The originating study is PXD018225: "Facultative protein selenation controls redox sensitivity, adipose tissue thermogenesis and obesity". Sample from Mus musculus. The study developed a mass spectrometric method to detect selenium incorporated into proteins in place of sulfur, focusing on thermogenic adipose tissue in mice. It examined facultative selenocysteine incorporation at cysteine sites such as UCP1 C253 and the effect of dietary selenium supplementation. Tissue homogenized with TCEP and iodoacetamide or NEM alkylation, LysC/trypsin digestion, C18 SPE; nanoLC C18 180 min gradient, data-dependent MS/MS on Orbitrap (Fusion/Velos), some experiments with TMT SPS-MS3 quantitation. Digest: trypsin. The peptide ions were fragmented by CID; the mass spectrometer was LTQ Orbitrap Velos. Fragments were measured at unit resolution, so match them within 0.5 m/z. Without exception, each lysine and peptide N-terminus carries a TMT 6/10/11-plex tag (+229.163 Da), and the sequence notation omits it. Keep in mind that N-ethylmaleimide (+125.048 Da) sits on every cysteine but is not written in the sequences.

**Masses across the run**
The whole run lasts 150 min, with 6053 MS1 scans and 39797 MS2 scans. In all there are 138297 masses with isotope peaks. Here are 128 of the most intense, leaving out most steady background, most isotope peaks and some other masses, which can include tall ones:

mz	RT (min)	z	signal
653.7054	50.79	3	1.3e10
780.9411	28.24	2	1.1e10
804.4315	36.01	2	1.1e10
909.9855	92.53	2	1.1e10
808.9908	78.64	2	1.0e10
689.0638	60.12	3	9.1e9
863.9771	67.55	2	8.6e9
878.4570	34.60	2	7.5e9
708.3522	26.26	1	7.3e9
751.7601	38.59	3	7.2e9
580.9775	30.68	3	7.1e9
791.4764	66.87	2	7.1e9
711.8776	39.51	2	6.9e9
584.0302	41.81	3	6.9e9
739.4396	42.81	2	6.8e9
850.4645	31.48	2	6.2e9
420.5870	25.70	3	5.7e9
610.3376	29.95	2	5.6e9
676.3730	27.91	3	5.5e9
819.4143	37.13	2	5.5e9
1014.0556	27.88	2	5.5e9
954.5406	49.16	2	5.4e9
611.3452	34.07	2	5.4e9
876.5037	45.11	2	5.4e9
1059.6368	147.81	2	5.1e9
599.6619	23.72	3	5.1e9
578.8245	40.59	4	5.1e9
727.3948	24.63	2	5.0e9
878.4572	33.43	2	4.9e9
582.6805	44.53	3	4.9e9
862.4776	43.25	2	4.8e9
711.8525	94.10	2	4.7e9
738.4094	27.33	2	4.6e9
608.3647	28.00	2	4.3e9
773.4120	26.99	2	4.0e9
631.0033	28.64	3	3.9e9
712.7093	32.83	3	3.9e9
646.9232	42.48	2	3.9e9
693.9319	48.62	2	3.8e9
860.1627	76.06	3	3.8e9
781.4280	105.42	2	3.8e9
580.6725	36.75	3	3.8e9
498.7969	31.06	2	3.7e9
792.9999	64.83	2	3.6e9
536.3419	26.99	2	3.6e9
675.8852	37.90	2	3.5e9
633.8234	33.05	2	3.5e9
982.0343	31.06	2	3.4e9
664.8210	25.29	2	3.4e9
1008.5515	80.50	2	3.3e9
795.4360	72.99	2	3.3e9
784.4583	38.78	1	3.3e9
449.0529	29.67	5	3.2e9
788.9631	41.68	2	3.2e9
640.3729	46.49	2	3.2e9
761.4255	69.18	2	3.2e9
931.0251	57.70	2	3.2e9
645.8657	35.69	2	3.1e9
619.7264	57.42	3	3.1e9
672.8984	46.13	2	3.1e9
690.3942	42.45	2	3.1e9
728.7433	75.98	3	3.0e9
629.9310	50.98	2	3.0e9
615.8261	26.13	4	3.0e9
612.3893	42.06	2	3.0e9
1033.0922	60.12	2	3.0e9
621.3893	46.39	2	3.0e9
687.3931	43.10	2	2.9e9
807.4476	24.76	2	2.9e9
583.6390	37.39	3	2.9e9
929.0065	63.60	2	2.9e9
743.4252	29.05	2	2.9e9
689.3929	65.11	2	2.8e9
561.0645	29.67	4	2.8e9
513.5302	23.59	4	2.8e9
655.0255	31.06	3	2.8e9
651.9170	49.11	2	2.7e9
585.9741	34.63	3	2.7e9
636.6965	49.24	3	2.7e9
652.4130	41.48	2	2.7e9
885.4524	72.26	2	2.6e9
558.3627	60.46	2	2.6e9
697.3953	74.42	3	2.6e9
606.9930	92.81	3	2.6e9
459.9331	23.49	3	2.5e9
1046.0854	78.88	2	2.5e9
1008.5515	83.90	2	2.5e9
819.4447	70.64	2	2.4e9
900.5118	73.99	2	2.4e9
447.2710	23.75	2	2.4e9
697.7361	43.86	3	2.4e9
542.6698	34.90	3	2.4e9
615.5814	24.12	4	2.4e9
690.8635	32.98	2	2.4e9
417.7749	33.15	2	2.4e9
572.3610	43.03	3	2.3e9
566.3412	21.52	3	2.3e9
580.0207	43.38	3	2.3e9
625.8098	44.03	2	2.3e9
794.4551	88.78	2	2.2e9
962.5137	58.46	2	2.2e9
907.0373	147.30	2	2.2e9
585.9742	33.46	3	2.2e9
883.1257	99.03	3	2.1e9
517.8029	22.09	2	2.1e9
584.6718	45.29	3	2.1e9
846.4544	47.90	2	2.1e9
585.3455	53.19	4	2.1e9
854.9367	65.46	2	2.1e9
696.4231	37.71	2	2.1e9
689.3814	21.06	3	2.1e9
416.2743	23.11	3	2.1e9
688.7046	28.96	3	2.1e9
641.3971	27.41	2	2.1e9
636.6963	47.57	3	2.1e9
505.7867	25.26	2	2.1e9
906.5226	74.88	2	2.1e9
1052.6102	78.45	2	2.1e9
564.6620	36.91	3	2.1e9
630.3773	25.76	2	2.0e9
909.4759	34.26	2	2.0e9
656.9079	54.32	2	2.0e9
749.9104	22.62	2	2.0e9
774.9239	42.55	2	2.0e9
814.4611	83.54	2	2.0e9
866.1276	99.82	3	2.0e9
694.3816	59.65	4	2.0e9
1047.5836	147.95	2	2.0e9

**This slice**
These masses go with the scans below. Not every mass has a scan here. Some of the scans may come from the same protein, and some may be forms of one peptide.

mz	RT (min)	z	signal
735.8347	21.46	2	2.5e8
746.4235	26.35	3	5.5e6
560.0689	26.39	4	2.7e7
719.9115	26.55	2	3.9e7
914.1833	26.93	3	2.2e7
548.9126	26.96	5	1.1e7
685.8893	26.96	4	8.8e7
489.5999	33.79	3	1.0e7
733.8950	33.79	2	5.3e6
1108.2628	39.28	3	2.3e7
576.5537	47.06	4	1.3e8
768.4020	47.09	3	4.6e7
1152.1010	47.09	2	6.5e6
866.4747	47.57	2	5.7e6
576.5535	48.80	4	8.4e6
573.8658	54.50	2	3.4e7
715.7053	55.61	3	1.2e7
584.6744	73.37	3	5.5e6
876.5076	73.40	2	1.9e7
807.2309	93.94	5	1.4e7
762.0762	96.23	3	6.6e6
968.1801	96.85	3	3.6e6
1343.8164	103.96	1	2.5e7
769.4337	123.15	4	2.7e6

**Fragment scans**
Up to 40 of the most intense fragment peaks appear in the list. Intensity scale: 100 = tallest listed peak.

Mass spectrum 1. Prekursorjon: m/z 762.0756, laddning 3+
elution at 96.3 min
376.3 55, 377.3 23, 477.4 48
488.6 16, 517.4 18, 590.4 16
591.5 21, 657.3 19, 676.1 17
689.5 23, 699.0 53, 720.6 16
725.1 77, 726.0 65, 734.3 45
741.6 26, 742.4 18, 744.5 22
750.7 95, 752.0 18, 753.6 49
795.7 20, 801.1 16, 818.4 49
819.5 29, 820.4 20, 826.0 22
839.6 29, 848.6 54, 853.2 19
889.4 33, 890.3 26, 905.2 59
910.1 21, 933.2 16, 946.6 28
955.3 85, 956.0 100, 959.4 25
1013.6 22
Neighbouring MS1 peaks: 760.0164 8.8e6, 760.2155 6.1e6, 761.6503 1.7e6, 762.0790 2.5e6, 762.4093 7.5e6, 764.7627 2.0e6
Rank 1: AAFGLSEAGFNTACLTK (strong)
Annotation:
376.3 55 <y1>, 377.3 23 <n/a>, 477.4 48 <y2>
488.6 16 <b8++>, 517.4 18 <b9++>, 590.4 16 <y3>
591.5 21 <n/a>, 657.3 19 <n/a>, 676.1 17 <n/a>
689.5 23 <b5 or b12-H2O++>, 699.0 53 <n/a>, 720.6 16 <n/a>
725.1 77 <n/a>, 726.0 65 <n/a>, 734.3 45 <b13++>
741.6 26 <n/a>, 742.4 18 <n/a>, 744.5 22 <n/a>
750.7 95 <n/a>, 752.0 18 <n/a>, 753.6 49 <n/a>
795.7 20 <n/a>, 801.1 16 <n/a>, 818.4 49 <y4>
819.5 29 <y4 isotope>, 820.4 20 <n/a>, 826.0 22 <n/a>
839.6 29 <n/a>, 848.6 54 <n/a>, 853.2 19 <n/a>
889.4 33 <y5>, 890.3 26 <n/a>, 905.2 59 <b7>
910.1 21 <n/a>, 933.2 16 <n/a>, 946.6 28 <n/a>
955.3 85 <b16++>, 956.0 100 <n/a>, 959.4 25 <n/a>
1013.6 22 <n/a>

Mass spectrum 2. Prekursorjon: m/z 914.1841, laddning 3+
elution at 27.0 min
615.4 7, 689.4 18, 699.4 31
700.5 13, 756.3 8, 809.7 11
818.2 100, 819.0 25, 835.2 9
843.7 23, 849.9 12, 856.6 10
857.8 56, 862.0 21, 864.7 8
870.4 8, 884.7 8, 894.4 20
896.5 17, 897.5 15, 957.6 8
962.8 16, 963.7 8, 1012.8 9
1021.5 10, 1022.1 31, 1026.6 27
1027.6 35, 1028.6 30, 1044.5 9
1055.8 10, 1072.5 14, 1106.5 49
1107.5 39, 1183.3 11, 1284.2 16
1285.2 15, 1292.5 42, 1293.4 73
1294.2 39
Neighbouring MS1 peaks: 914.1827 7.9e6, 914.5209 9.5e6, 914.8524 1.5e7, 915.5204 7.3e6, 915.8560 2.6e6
Rank 1: VRVDEYDYSKPIQGQQK (strong)
Annotation:
615.4 7 <y3-NH3>, 689.4 18 <y4>, 699.4 31 <b4>
700.5 13 <b4 isotope>, 756.3 8 <n/a>, 809.7 11 <n/a>
818.2 100 <y10++>, 819.0 25 <n/a>, 835.2 9 <n/a>
843.7 23 <n/a>, 849.9 12 <n/a>, 856.6 10 <n/a>
857.8 56 <b10++>, 862.0 21 <n/a>, 864.7 8 <n/a>
870.4 8 <n/a>, 884.7 8 <n/a>, 894.4 20 <n/a>
896.5 17 <n/a>, 897.5 15 <n/a>, 957.6 8 <n/a>
962.8 16 <b12++>, 963.7 8 <n/a>, 1012.8 9 <n/a>
1021.5 10 <y13++>, 1022.1 31 <n/a>, 1026.6 27 <b13++>
1027.6 35 <y7>, 1028.6 30 <n/a>, 1044.5 9 <n/a>
1055.8 10 <n/a>, 1072.5 14 <n/a>, 1106.5 49 <b7>
1107.5 39 <b7 isotope>, 1183.3 11 <b16++>, 1284.2 16 <n/a>
1285.2 15 <n/a>, 1292.5 42 <n/a>, 1293.4 73 <n/a>
1294.2 39 <n/a>

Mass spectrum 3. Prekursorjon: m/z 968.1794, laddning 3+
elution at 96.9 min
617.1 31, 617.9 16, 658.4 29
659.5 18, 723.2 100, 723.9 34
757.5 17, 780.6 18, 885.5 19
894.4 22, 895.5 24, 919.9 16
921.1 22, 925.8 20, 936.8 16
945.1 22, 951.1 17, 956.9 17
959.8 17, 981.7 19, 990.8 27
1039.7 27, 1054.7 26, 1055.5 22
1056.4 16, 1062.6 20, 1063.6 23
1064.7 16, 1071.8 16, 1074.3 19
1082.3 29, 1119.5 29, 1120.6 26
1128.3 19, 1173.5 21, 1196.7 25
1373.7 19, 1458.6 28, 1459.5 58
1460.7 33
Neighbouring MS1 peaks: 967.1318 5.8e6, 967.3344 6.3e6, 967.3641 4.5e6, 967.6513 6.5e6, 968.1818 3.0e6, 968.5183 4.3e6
Rank 1: VSFSYAGLSSDDPDLGPAHVVTVIAR (strong)
Annotation:
617.1 31 <y18+++ or y12++>, 617.9 16 <n/a>, 658.4 29 <y6>
659.5 18 <n/a>, 723.2 100 <y14++>, 723.9 34 <n/a>
757.5 17 <y7>, 780.6 18 <y15++ or y23+++>, 885.5 19 <n/a>
894.4 22 <y8>, 895.5 24 <n/a>, 919.9 16 <n/a>
921.1 22 <b16++>, 925.8 20 <n/a>, 936.8 16 <n/a>
945.1 22 <n/a>, 951.1 17 <n/a>, 956.9 17 <n/a>
959.8 17 <n/a>, 981.7 19 <y19++>, 990.8 27 <n/a>
1039.7 27 <n/a>, 1054.7 26 <n/a>, 1055.5 22 <n/a>
1056.4 16 <n/a>, 1062.6 20 <y10>, 1063.6 23 <n/a>
1064.7 16 <n/a>, 1071.8 16 <n/a>, 1074.3 19 <n/a>
1082.3 29 <n/a>, 1119.5 29 <y11>, 1120.6 26 <n/a>
1128.3 19 <n/a>, 1173.5 21 <n/a>, 1196.7 25 <n/a>
1373.7 19 <n/a>, 1458.6 28 <b12>, 1459.5 58 <n/a>
1460.7 33 <n/a>

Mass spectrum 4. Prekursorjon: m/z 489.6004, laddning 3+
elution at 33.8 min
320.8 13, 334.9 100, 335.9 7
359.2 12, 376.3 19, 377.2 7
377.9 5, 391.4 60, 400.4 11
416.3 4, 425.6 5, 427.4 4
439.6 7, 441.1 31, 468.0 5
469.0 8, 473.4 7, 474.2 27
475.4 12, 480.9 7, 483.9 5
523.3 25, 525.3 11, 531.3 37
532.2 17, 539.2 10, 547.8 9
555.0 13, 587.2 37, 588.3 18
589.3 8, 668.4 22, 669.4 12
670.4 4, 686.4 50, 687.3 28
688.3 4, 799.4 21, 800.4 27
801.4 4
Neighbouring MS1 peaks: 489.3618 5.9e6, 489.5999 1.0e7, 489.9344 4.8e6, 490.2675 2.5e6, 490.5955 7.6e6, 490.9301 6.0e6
Rank 1: VAMHLVCPSR (very strong)
Annotation:
320.8 13 <n/a>, 334.9 100 <b4++>, 335.9 7 <n/a>
359.2 12 <y3>, 376.3 19 <n/a>, 377.2 7 <n/a>
377.9 5 <n/a>, 391.4 60 <b5++>, 400.4 11 <y6++ or b2>
416.3 4 <n/a>, 425.6 5 <n/a>, 427.4 4 <n/a>
439.6 7 <n/a>, 441.1 31 <b6++>, 468.0 5 <n/a>
469.0 8 <y7++>, 473.4 7 <n/a>, 474.2 27 <n/a>
475.4 12 <n/a>, 480.9 7 <n/a>, 483.9 5 <n/a>
523.3 25 <n/a>, 525.3 11 <y8-H2O++>, 531.3 37 <b3>
532.2 17 <b3 isotope>, 539.2 10 <n/a>, 547.8 9 <n/a>
555.0 13 <b7++>, 587.2 37 <y4>, 588.3 18 <y4 isotope>
589.3 8 <n/a>, 668.4 22 <b4>, 669.4 12 <b4 isotope>
670.4 4 <n/a>, 686.4 50 <y5>, 687.3 28 <y5 isotope>
688.3 4 <n/a>, 799.4 21 <y6>, 800.4 27 <n/a>
801.4 4 <n/a>

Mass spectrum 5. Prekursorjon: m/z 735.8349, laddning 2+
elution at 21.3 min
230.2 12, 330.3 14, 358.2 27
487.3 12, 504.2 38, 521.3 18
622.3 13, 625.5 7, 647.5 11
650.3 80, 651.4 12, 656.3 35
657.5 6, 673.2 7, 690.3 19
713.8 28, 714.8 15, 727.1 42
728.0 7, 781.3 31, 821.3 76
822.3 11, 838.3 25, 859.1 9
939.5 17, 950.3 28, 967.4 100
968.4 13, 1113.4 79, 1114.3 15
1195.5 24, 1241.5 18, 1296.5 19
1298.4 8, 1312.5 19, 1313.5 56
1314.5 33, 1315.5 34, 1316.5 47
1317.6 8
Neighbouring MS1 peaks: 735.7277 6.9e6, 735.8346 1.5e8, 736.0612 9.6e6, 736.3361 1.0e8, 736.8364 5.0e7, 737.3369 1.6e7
Rank 1: QYEMGECTR (very strong)
Annotation:
230.2 12 <n/a>, 330.3 14 <a1>, 358.2 27 <b1>
487.3 12 <n/a>, 504.2 38 <y3>, 521.3 18 <b2>
622.3 13 <a3>, 625.5 7 <n/a>, 647.5 11 <n/a>
650.3 80 <b3>, 651.4 12 <b3 isotope>, 656.3 35 <n/a>
657.5 6 <n/a>, 673.2 7 <y5-NH3>, 690.3 19 <y5>
713.8 28 <n/a>, 714.8 15 <n/a>, 727.1 42 <precursor-H2O++>
728.0 7 <n/a>, 781.3 31 <b4>, 821.3 76 <y6>
822.3 11 <y6 isotope>, 838.3 25 <b5>, 859.1 9 <n/a>
939.5 17 <a6>, 950.3 28 <y7>, 967.4 100 <b6>
968.4 13 <b6 isotope>, 1113.4 79 <y8>, 1114.3 15 <y8 isotope>
1195.5 24 <b7>, 1241.5 18 <n/a>, 1296.5 19 <b8>
1298.4 8 <n/a>, 1312.5 19 <n/a>, 1313.5 56 <n/a>
1314.5 33 <n/a>, 1315.5 34 <n/a>, 1316.5 47 <n/a>
1317.6 8 <n/a>

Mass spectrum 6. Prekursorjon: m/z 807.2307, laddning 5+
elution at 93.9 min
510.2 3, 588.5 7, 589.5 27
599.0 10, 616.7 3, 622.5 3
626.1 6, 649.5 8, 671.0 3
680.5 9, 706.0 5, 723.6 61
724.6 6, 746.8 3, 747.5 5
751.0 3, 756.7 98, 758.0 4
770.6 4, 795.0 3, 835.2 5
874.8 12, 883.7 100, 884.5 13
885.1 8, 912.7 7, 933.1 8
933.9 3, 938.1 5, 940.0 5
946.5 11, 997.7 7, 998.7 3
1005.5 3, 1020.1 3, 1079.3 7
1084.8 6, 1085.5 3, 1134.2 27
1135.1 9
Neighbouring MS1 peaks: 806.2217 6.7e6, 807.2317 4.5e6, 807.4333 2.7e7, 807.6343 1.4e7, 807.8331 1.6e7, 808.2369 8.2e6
Rank 1: KMGEDMHTIGFGIYEVPEELTGQTNIHLGK (strong)
Annotation:
510.2 3 <n/a>, 588.5 7 <n/a>, 589.5 27 <n/a>
599.0 10 <y9++>, 616.7 3 <n/a>, 622.5 3 <n/a>
626.1 6 <n/a>, 649.5 8 <y10++>, 671.0 3 <n/a>
680.5 9 <n/a>, 706.0 5 <n/a>, 723.6 61 <b15+++>
724.6 6 <n/a>, 746.8 3 <n/a>, 747.5 5 <a3>
751.0 3 <n/a>, 756.7 98 <b16+++>, 758.0 4 <n/a>
770.6 4 <n/a>, 795.0 3 <n/a>, 835.2 5 <n/a>
874.8 12 <n/a>, 883.7 100 <y14++>, 884.5 13 <n/a>
885.1 8 <n/a>, 912.7 7 <n/a>, 933.1 8 <y15++>
933.9 3 <n/a>, 938.1 5 <n/a>, 940.0 5 <n/a>
946.5 11 <b21+++>, 997.7 7 <y16++>, 998.7 3 <n/a>
1005.5 3 <n/a>, 1020.1 3 <b14++>, 1079.3 7 <y17++>
1084.8 6 <b15++>, 1085.5 3 <n/a>, 1134.2 27 <b16++>
1135.1 9 <n/a>

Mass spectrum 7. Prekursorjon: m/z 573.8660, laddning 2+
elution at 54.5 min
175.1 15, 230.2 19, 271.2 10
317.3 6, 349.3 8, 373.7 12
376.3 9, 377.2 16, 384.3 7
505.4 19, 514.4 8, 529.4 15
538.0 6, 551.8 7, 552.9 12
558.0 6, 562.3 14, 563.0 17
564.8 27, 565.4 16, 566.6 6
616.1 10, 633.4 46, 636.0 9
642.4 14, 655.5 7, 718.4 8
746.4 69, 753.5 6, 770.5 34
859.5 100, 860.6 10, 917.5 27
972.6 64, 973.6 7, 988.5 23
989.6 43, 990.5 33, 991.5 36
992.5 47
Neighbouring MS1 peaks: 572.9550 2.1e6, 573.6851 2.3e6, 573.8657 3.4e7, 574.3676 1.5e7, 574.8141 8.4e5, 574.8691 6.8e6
Rank 1: FQQLLLR (strong)
Annotation:
175.1 15 <y1>, 230.2 19 <n/a>, 271.2 10 <y2-NH3>
317.3 6 <n/a>, 349.3 8 <a1>, 373.7 12 <n/a>
376.3 9 <n/a>, 377.2 16 <b1>, 384.3 7 <y3-NH3>
505.4 19 <b2>, 514.4 8 <y4>, 529.4 15 <n/a>
538.0 6 <n/a>, 551.8 7 <n/a>, 552.9 12 <n/a>
558.0 6 <n/a>, 562.3 14 <n/a>, 563.0 17 <n/a>
564.8 27 <precursor-H2O++>, 565.4 16 <n/a>, 566.6 6 <n/a>
616.1 10 <n/a>, 633.4 46 <b3>, 636.0 9 <n/a>
642.4 14 <y5>, 655.5 7 <n/a>, 718.4 8 <a4>
746.4 69 <b4>, 753.5 6 <y6-NH3>, 770.5 34 <y6>
859.5 100 <b5>, 860.6 10 <b5 isotope>, 917.5 27 <n/a>
972.6 64 <b6>, 973.6 7 <b6 isotope>, 988.5 23 <n/a>
989.6 43 <n/a>, 990.5 33 <n/a>, 991.5 36 <n/a>
992.5 47 <n/a>

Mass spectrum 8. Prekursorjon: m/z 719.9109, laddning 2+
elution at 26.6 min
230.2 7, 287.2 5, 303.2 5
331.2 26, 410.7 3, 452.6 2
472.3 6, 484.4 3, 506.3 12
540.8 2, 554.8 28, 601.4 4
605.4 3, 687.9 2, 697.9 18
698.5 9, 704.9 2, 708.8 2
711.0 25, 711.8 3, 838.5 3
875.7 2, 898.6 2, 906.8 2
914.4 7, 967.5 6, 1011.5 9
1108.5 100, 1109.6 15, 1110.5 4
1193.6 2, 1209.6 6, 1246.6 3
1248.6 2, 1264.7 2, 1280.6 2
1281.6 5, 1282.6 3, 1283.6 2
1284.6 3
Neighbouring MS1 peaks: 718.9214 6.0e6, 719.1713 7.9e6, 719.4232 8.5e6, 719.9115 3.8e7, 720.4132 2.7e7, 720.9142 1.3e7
Rank 1: TPPPSEELLAR (very strong)
Annotation:
230.2 7 <n/a>, 287.2 5 <n/a>, 303.2 5 <a1>
331.2 26 <b1>, 410.7 3 <n/a>, 452.6 2 <n/a>
472.3 6 <y4>, 484.4 3 <n/a>, 506.3 12 <y9++>
540.8 2 <n/a>, 554.8 28 <y10++>, 601.4 4 <y5>
605.4 3 <n/a>, 687.9 2 <n/a>, 697.9 18 <n/a>
698.5 9 <n/a>, 704.9 2 <n/a>, 708.8 2 <n/a>
711.0 25 <precursor-H2O++>, 711.8 3 <n/a>, 838.5 3 <b6>
875.7 2 <n/a>, 898.6 2 <n/a>, 906.8 2 <n/a>
914.4 7 <y8>, 967.5 6 <b7>, 1011.5 9 <y9>
1108.5 100 <y10>, 1109.6 15 <y10 isotope>, 1110.5 4 <n/a>
1193.6 2 <b9>, 1209.6 6 <n/a>, 1246.6 3 <b10-H2O>
1248.6 2 <n/a>, 1264.7 2 <b10>, 1280.6 2 <n/a>
1281.6 5 <n/a>, 1282.6 3 <n/a>, 1283.6 2 <n/a>
1284.6 3 <n/a>

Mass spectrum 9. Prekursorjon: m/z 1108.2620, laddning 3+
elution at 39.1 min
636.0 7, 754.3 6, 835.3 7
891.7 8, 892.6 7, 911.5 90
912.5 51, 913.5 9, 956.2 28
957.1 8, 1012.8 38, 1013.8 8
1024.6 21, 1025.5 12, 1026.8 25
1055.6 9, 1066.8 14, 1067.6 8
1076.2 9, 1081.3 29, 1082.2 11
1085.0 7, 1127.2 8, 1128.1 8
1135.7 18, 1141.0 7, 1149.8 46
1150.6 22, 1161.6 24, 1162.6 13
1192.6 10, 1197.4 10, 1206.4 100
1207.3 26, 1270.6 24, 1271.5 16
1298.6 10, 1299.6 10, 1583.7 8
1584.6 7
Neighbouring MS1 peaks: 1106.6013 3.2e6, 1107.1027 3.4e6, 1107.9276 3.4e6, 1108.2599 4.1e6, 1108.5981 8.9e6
Rank 1: GCGPEKDHVYLQLHHLPPEQLATR picked at isotope +1 (strong)
Annotation:
636.0 7 <b7++>, 754.3 6 <n/a>, 835.3 7 <b10++>
891.7 8 <n/a>, 892.6 7 <n/a>, 911.5 90 <y8>
912.5 51 <y8 isotope>, 913.5 9 <n/a>, 956.2 28 <b12++>
957.1 8 <n/a>, 1012.8 38 <b13++ or y23+++>, 1013.8 8 <n/a>
1024.6 21 <y9>, 1025.5 12 <y9 isotope>, 1026.8 25 <y17++>
1055.6 9 <n/a>, 1066.8 14 <n/a>, 1067.6 8 <n/a>
1076.2 9 <n/a>, 1081.3 29 <b14++>, 1082.2 11 <n/a>
1085.0 7 <n/a>, 1127.2 8 <n/a>, 1128.1 8 <n/a>
1135.7 18 <n/a>, 1141.0 7 <n/a>, 1149.8 46 <b15++>
1150.6 22 <n/a>, 1161.6 24 <y10>, 1162.6 13 <y10 isotope>
1192.6 10 <n/a>, 1197.4 10 <n/a>, 1206.4 100 <b16++>
1207.3 26 <n/a>, 1270.6 24 <b7>, 1271.5 16 <b7 isotope>
1298.6 10 <y11>, 1299.6 10 <y11 isotope>, 1583.7 8 <n/a>
1584.6 7 <n/a>

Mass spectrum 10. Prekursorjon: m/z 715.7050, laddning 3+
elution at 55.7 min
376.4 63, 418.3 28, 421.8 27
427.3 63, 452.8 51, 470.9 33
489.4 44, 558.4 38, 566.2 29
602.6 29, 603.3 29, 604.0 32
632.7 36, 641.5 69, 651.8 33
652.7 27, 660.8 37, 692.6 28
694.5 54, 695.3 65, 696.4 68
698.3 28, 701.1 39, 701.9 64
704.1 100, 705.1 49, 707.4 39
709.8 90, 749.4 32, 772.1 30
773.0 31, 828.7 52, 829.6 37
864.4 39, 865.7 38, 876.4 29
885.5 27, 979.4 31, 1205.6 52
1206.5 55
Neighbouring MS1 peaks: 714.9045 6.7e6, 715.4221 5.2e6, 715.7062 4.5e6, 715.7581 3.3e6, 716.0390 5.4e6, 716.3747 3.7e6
Rank 1: WAAHGTSPEDFSLTLGAR (very strong)
Annotation:
376.4 63 <n/a>, 418.3 28 <b6-H2O++>, 421.8 27 <n/a>
427.3 63 <b6++>, 452.8 51 <n/a>, 470.9 33 <b7++>
489.4 44 <n/a>, 558.4 38 <b3>, 566.2 29 <n/a>
602.6 29 <n/a>, 603.3 29 <y11++>, 604.0 32 <n/a>
632.7 36 <n/a>, 641.5 69 <b10++>, 651.8 33 <n/a>
652.7 27 <n/a>, 660.8 37 <n/a>, 692.6 28 <n/a>
694.5 54 <n/a>, 695.3 65 <b4>, 696.4 68 <n/a>
698.3 28 <n/a>, 701.1 39 <n/a>, 701.9 64 <n/a>
704.1 100 <n/a>, 705.1 49 <n/a>, 707.4 39 <n/a>
709.8 90 <precursor-H2O+++>, 749.4 32 <n/a>, 772.1 30 <n/a>
773.0 31 <n/a>, 828.7 52 <n/a>, 829.6 37 <n/a>
864.4 39 <y8>, 865.7 38 <n/a>, 876.4 29 <n/a>
885.5 27 <n/a>, 979.4 31 <y9>, 1205.6 52 <y11>
1206.5 55 <n/a>

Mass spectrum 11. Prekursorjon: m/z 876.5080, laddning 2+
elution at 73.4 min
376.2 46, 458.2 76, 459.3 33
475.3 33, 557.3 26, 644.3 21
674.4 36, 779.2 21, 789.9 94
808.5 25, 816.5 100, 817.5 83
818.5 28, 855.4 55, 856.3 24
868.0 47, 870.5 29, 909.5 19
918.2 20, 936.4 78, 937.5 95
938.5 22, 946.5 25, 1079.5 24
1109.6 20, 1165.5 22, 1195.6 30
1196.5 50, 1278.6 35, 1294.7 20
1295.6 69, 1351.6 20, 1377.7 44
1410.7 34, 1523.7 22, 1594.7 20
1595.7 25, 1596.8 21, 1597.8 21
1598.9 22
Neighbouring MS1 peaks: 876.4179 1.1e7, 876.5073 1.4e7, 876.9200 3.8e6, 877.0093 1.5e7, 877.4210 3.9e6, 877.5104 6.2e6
Rank 1: LDVSYEPMIVK (very strong)
Annotation:
376.2 46 <y1>, 458.2 76 <b2>, 459.3 33 <n/a>
475.3 33 <y2>, 557.3 26 <b3>, 644.3 21 <b4>
674.4 36 <n/a>, 779.2 21 <n/a>, 789.9 94 <n/a>
808.5 25 <n/a>, 816.5 100 <y5>, 817.5 83 <n/a>
818.5 28 <n/a>, 855.4 55 <n/a>, 856.3 24 <n/a>
868.0 47 <n/a>, 870.5 29 <n/a>, 909.5 19 <n/a>
918.2 20 <n/a>, 936.4 78 <b6>, 937.5 95 <n/a>
938.5 22 <n/a>, 946.5 25 <n/a>, 1079.5 24 <n/a>
1109.6 20 <n/a>, 1165.5 22 <n/a>, 1195.6 30 <y8>
1196.5 50 <n/a>, 1278.6 35 <n/a>, 1294.7 20 <y9>
1295.6 69 <n/a>, 1351.6 20 <n/a>, 1377.7 44 <n/a>
1410.7 34 <n/a>, 1523.7 22 <n/a>, 1594.7 20 <n/a>
1595.7 25 <n/a>, 1596.8 21 <n/a>, 1597.8 21 <n/a>
1598.9 22 <n/a>

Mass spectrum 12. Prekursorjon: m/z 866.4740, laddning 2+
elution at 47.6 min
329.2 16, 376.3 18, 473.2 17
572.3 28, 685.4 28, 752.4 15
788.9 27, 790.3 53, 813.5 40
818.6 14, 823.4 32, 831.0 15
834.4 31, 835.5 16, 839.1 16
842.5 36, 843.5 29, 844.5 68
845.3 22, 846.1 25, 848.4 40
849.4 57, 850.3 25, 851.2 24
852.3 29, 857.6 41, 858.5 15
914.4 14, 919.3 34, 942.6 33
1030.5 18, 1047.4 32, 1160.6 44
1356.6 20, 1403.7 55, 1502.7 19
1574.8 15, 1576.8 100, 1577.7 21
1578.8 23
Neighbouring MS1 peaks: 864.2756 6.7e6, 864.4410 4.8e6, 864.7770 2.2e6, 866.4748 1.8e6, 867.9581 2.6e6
Rank 1: VGSVLQEGCEK (very strong)
Annotation:
329.2 16 <b1>, 376.3 18 <y1>, 473.2 17 <b3>
572.3 28 <b4>, 685.4 28 <b5>, 752.4 15 <n/a>
788.9 27 <n/a>, 790.3 53 <y4>, 813.5 40 <b6>
818.6 14 <n/a>, 823.4 32 <n/a>, 831.0 15 <n/a>
834.4 31 <n/a>, 835.5 16 <n/a>, 839.1 16 <n/a>
842.5 36 <n/a>, 843.5 29 <n/a>, 844.5 68 <n/a>
845.3 22 <n/a>, 846.1 25 <n/a>, 848.4 40 <n/a>
849.4 57 <n/a>, 850.3 25 <n/a>, 851.2 24 <n/a>
852.3 29 <n/a>, 857.6 41 <precursor-H2O++>, 858.5 15 <n/a>
914.4 14 <n/a>, 919.3 34 <y5>, 942.6 33 <b7>
1030.5 18 <y6-NH3>, 1047.4 32 <y6>, 1160.6 44 <y7>
1356.6 20 <b10>, 1403.7 55 <y10>, 1502.7 19 <n/a>
1574.8 15 <n/a>, 1576.8 100 <n/a>, 1577.7 21 <n/a>
1578.8 23 <n/a>

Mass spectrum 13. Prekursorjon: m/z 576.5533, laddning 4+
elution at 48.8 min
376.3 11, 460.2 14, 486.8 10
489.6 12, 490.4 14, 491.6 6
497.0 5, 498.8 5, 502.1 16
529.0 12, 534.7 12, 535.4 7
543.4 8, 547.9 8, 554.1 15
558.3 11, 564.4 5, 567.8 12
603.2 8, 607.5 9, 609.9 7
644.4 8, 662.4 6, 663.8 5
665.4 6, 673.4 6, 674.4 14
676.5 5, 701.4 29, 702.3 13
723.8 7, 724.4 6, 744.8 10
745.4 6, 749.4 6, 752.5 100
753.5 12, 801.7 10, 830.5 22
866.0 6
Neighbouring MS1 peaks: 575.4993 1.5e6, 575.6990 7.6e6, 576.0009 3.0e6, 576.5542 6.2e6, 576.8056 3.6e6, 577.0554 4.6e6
Rank 1: MVLAGVGVEHEHLVECAR (very strong)
Annotation:
376.3 11 <n/a>, 460.2 14 <b2>, 486.8 10 <n/a>
489.6 12 <n/a>, 490.4 14 <n/a>, 491.6 6 <n/a>
497.0 5 <n/a>, 498.8 5 <n/a>, 502.1 16 <y12+++>
529.0 12 <n/a>, 534.7 12 <n/a>, 535.4 7 <n/a>
543.4 8 <b9++>, 547.9 8 <n/a>, 554.1 15 <y14+++>
558.3 11 <n/a>, 564.4 5 <n/a>, 567.8 12 <n/a>
603.2 8 <y4>, 607.5 9 <n/a>, 609.9 7 <n/a>
644.4 8 <b4>, 662.4 6 <n/a>, 663.8 5 <n/a>
665.4 6 <n/a>, 673.4 6 <a5>, 674.4 14 <y10++>
676.5 5 <b11++>, 701.4 29 <b5>, 702.3 13 <y5>
723.8 7 <y11++>, 724.4 6 <n/a>, 744.8 10 <b12++>
745.4 6 <n/a>, 749.4 6 <n/a>, 752.5 100 <y12++>
753.5 12 <n/a>, 801.7 10 <b13++ or y13++>, 830.5 22 <y14++>
866.0 6 <y15++>

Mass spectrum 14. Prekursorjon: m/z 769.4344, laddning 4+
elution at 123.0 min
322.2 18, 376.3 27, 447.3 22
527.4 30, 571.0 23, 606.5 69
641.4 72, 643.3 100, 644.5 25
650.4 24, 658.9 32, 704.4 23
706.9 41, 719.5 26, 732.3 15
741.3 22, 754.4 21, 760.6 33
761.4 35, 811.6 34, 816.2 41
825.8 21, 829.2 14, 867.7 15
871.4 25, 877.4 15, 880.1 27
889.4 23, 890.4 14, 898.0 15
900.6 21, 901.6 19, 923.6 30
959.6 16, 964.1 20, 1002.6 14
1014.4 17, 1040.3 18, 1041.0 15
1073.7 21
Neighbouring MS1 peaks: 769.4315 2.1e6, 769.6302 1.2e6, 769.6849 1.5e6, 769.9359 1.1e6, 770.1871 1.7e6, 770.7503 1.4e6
Rank 1: LSAGELASLSASQVPTALTFEEPVAK (strong)
Annotation:
322.2 18 <y4++>, 376.3 27 <y1>, 447.3 22 <y2>
527.4 30 <n/a>, 571.0 23 <n/a>, 606.5 69 <n/a>
641.4 72 <n/a>, 643.3 100 <y4>, 644.5 25 <y4 isotope>
650.4 24 <n/a>, 658.9 32 <b12++>, 704.4 23 <n/a>
706.9 41 <n/a>, 719.5 26 <n/a>, 732.3 15 <n/a>
741.3 22 <n/a>, 754.4 21 <y5-H2O>, 760.6 33 <n/a>
761.4 35 <n/a>, 811.6 34 <n/a>, 816.2 41 <y13++>
825.8 21 <n/a>, 829.2 14 <n/a>, 867.7 15 <n/a>
871.4 25 <b7 or b16++>, 877.4 15 <n/a>, 880.1 27 <y14++>
889.4 23 <n/a>, 890.4 14 <n/a>, 898.0 15 <b17-H2O++>
900.6 21 <n/a>, 901.6 19 <n/a>, 923.6 30 <y15++>
959.6 16 <n/a>, 964.1 20 <n/a>, 1002.6 14 <y17++>
1014.4 17 <b19++>, 1040.3 18 <n/a>, 1041.0 15 <n/a>
1073.7 21 <n/a>

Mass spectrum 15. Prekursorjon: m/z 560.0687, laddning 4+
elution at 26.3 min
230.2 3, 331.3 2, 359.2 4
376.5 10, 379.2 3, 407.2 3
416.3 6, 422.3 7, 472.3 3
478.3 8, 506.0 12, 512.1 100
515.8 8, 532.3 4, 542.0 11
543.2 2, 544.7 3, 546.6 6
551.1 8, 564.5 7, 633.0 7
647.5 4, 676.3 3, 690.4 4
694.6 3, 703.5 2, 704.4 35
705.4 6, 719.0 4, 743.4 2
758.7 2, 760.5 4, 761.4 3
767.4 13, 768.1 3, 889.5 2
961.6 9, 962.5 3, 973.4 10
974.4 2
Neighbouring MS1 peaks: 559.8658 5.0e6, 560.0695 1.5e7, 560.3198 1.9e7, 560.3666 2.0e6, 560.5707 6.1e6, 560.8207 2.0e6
Rank 1: TFPEPGDHPGVLATGKR (very strong)
Annotation:
230.2 3 <n/a>, 331.3 2 <b1>, 359.2 4 <n/a>
376.5 10 <y9+++>, 379.2 3 <n/a>, 407.2 3 <n/a>
416.3 6 <n/a>, 422.3 7 <n/a>, 472.3 3 <n/a>
478.3 8 <b2>, 506.0 12 <y13-H2O+++>, 512.1 100 <y13+++>
515.8 8 <y8++>, 532.3 4 <y2>, 542.0 11 <n/a>
543.2 2 <n/a>, 544.7 3 <n/a>, 546.6 6 <n/a>
551.1 8 <n/a>, 564.5 7 <y9++>, 633.0 7 <n/a>
647.5 4 <n/a>, 676.3 3 <a4>, 690.4 4 <n/a>
694.6 3 <n/a>, 703.5 2 <n/a>, 704.4 35 <b4>
705.4 6 <b4 isotope>, 719.0 4 <y12++>, 743.4 2 <y5-H2O>
758.7 2 <n/a>, 760.5 4 <n/a>, 761.4 3 <n/a>
767.4 13 <y13++>, 768.1 3 <n/a>, 889.5 2 <n/a>
961.6 9 <n/a>, 962.5 3 <n/a>, 973.4 10 <b7>
974.4 2 <b7 isotope>

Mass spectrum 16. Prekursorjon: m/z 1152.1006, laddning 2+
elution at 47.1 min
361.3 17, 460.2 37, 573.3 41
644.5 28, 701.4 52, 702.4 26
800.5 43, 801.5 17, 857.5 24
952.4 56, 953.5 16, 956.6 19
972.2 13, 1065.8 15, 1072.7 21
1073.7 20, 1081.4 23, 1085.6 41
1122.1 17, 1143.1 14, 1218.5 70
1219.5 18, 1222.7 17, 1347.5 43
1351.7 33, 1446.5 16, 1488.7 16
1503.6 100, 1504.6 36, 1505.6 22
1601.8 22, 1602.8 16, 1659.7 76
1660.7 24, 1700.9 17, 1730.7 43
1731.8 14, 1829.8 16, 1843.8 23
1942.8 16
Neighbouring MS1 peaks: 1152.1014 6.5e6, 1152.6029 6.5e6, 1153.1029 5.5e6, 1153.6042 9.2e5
Same neutral mass as scan 13, in a different charge state, but 2 min earlier. The peaks in common include that scan's b2, b4 and b5.
Rank 1: MVLAGVGVEHEHLVECAR (very strong)
Annotation:
361.3 17 <b1>, 460.2 37 <b2>, 573.3 41 <b3>
644.5 28 <b4>, 701.4 52 <b5>, 702.4 26 <n/a>
800.5 43 <b6>, 801.5 17 <b6 isotope>, 857.5 24 <b7>
952.4 56 <y7>, 953.5 16 <y7 isotope>, 956.6 19 <b8>
972.2 13 <y17++>, 1065.8 15 <n/a>, 1072.7 21 <n/a>
1073.7 20 <n/a>, 1081.4 23 <y8>, 1085.6 41 <b9>
1122.1 17 <n/a>, 1143.1 14 <precursor-H2O++>, 1218.5 70 <y9>
1219.5 18 <y9 isotope>, 1222.7 17 <b10>, 1347.5 43 <y10>
1351.7 33 <b11>, 1446.5 16 <y11>, 1488.7 16 <b12>
1503.6 100 <y12>, 1504.6 36 <y12 isotope>, 1505.6 22 <n/a>
1601.8 22 <b13>, 1602.8 16 <n/a>, 1659.7 76 <y14>
1660.7 24 <y14 isotope>, 1700.9 17 <b14>, 1730.7 43 <y15>
1731.8 14 <y15 isotope>, 1829.8 16 <b15>, 1843.8 23 <y16>
1942.8 16 <y17>

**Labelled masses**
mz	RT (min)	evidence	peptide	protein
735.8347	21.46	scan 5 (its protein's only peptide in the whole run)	QYEMGECTR	U2af1 (or a close relative) (rests on one peptide)
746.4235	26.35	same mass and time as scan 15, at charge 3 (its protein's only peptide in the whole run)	TFPEPGDHPGVLATGKR	Uck1 (rests on one peptide)
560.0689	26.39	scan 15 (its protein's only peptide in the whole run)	TFPEPGDHPGVLATGKR	Uck1 (rests on one peptide)
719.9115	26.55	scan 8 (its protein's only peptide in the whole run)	TPPPSEELLAR	Mtrf1l (rests on one peptide)
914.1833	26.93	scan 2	VRVDEYDYSKPIQGQQK	Sdha
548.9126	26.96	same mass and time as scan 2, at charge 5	VRVDEYDYSKPIQGQQK	Sdha
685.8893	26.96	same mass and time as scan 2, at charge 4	VRVDEYDYSKPIQGQQK	Sdha
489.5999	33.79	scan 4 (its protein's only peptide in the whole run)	VAMHLVCPSR	B4gat1 (rests on one peptide)
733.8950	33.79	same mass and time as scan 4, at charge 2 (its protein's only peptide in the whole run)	VAMHLVCPSR	B4gat1 (rests on one peptide)
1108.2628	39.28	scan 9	GCGPEKDHVYLQLHHLPPEQLATR picked at isotope +1	Sdha
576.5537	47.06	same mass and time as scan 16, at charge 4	MVLAGVGVEHEHLVECAR	Pmpca
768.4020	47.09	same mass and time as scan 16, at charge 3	MVLAGVGVEHEHLVECAR	Pmpca
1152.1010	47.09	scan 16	MVLAGVGVEHEHLVECAR	Pmpca
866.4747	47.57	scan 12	VGSVLQEGCEK	Sdha
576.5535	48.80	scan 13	MVLAGVGVEHEHLVECAR	Pmpca
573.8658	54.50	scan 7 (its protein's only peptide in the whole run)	FQQLLLR	Pld4 (rests on one peptide)
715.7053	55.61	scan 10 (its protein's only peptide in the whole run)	WAAHGTSPEDFSLTLGAR	Phldb1 (rests on one peptide)
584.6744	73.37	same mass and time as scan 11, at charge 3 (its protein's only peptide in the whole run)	LDVSYEPMIVK	Mycbp2 (rests on one peptide)
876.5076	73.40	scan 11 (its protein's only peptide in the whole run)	LDVSYEPMIVK	Mycbp2 (rests on one peptide)
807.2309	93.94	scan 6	KMGEDMHTIGFGIYEVPEELTGQTNIHLGK	Capn2
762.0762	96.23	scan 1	AAFGLSEAGFNTACLTK	Sdha
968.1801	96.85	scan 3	VSFSYAGLSSDDPDLGPAHVVTVIAR	Tmem43
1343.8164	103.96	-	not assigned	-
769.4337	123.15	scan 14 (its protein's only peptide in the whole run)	LSAGELASLSASQVPTALTFEEPVAK	Map4 (or a close relative) (rests on one peptide)

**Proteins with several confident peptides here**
- Scans 1, 2, 9 and 12: 4 peptides of Succinate dehydrogenase [ubiquinone] flavoprotein subunit, mitochondrial (Sdha, Q8K2B3). These scans cover residues 76-92, 356-379, 528-538 and 599-615 of its 664 residues.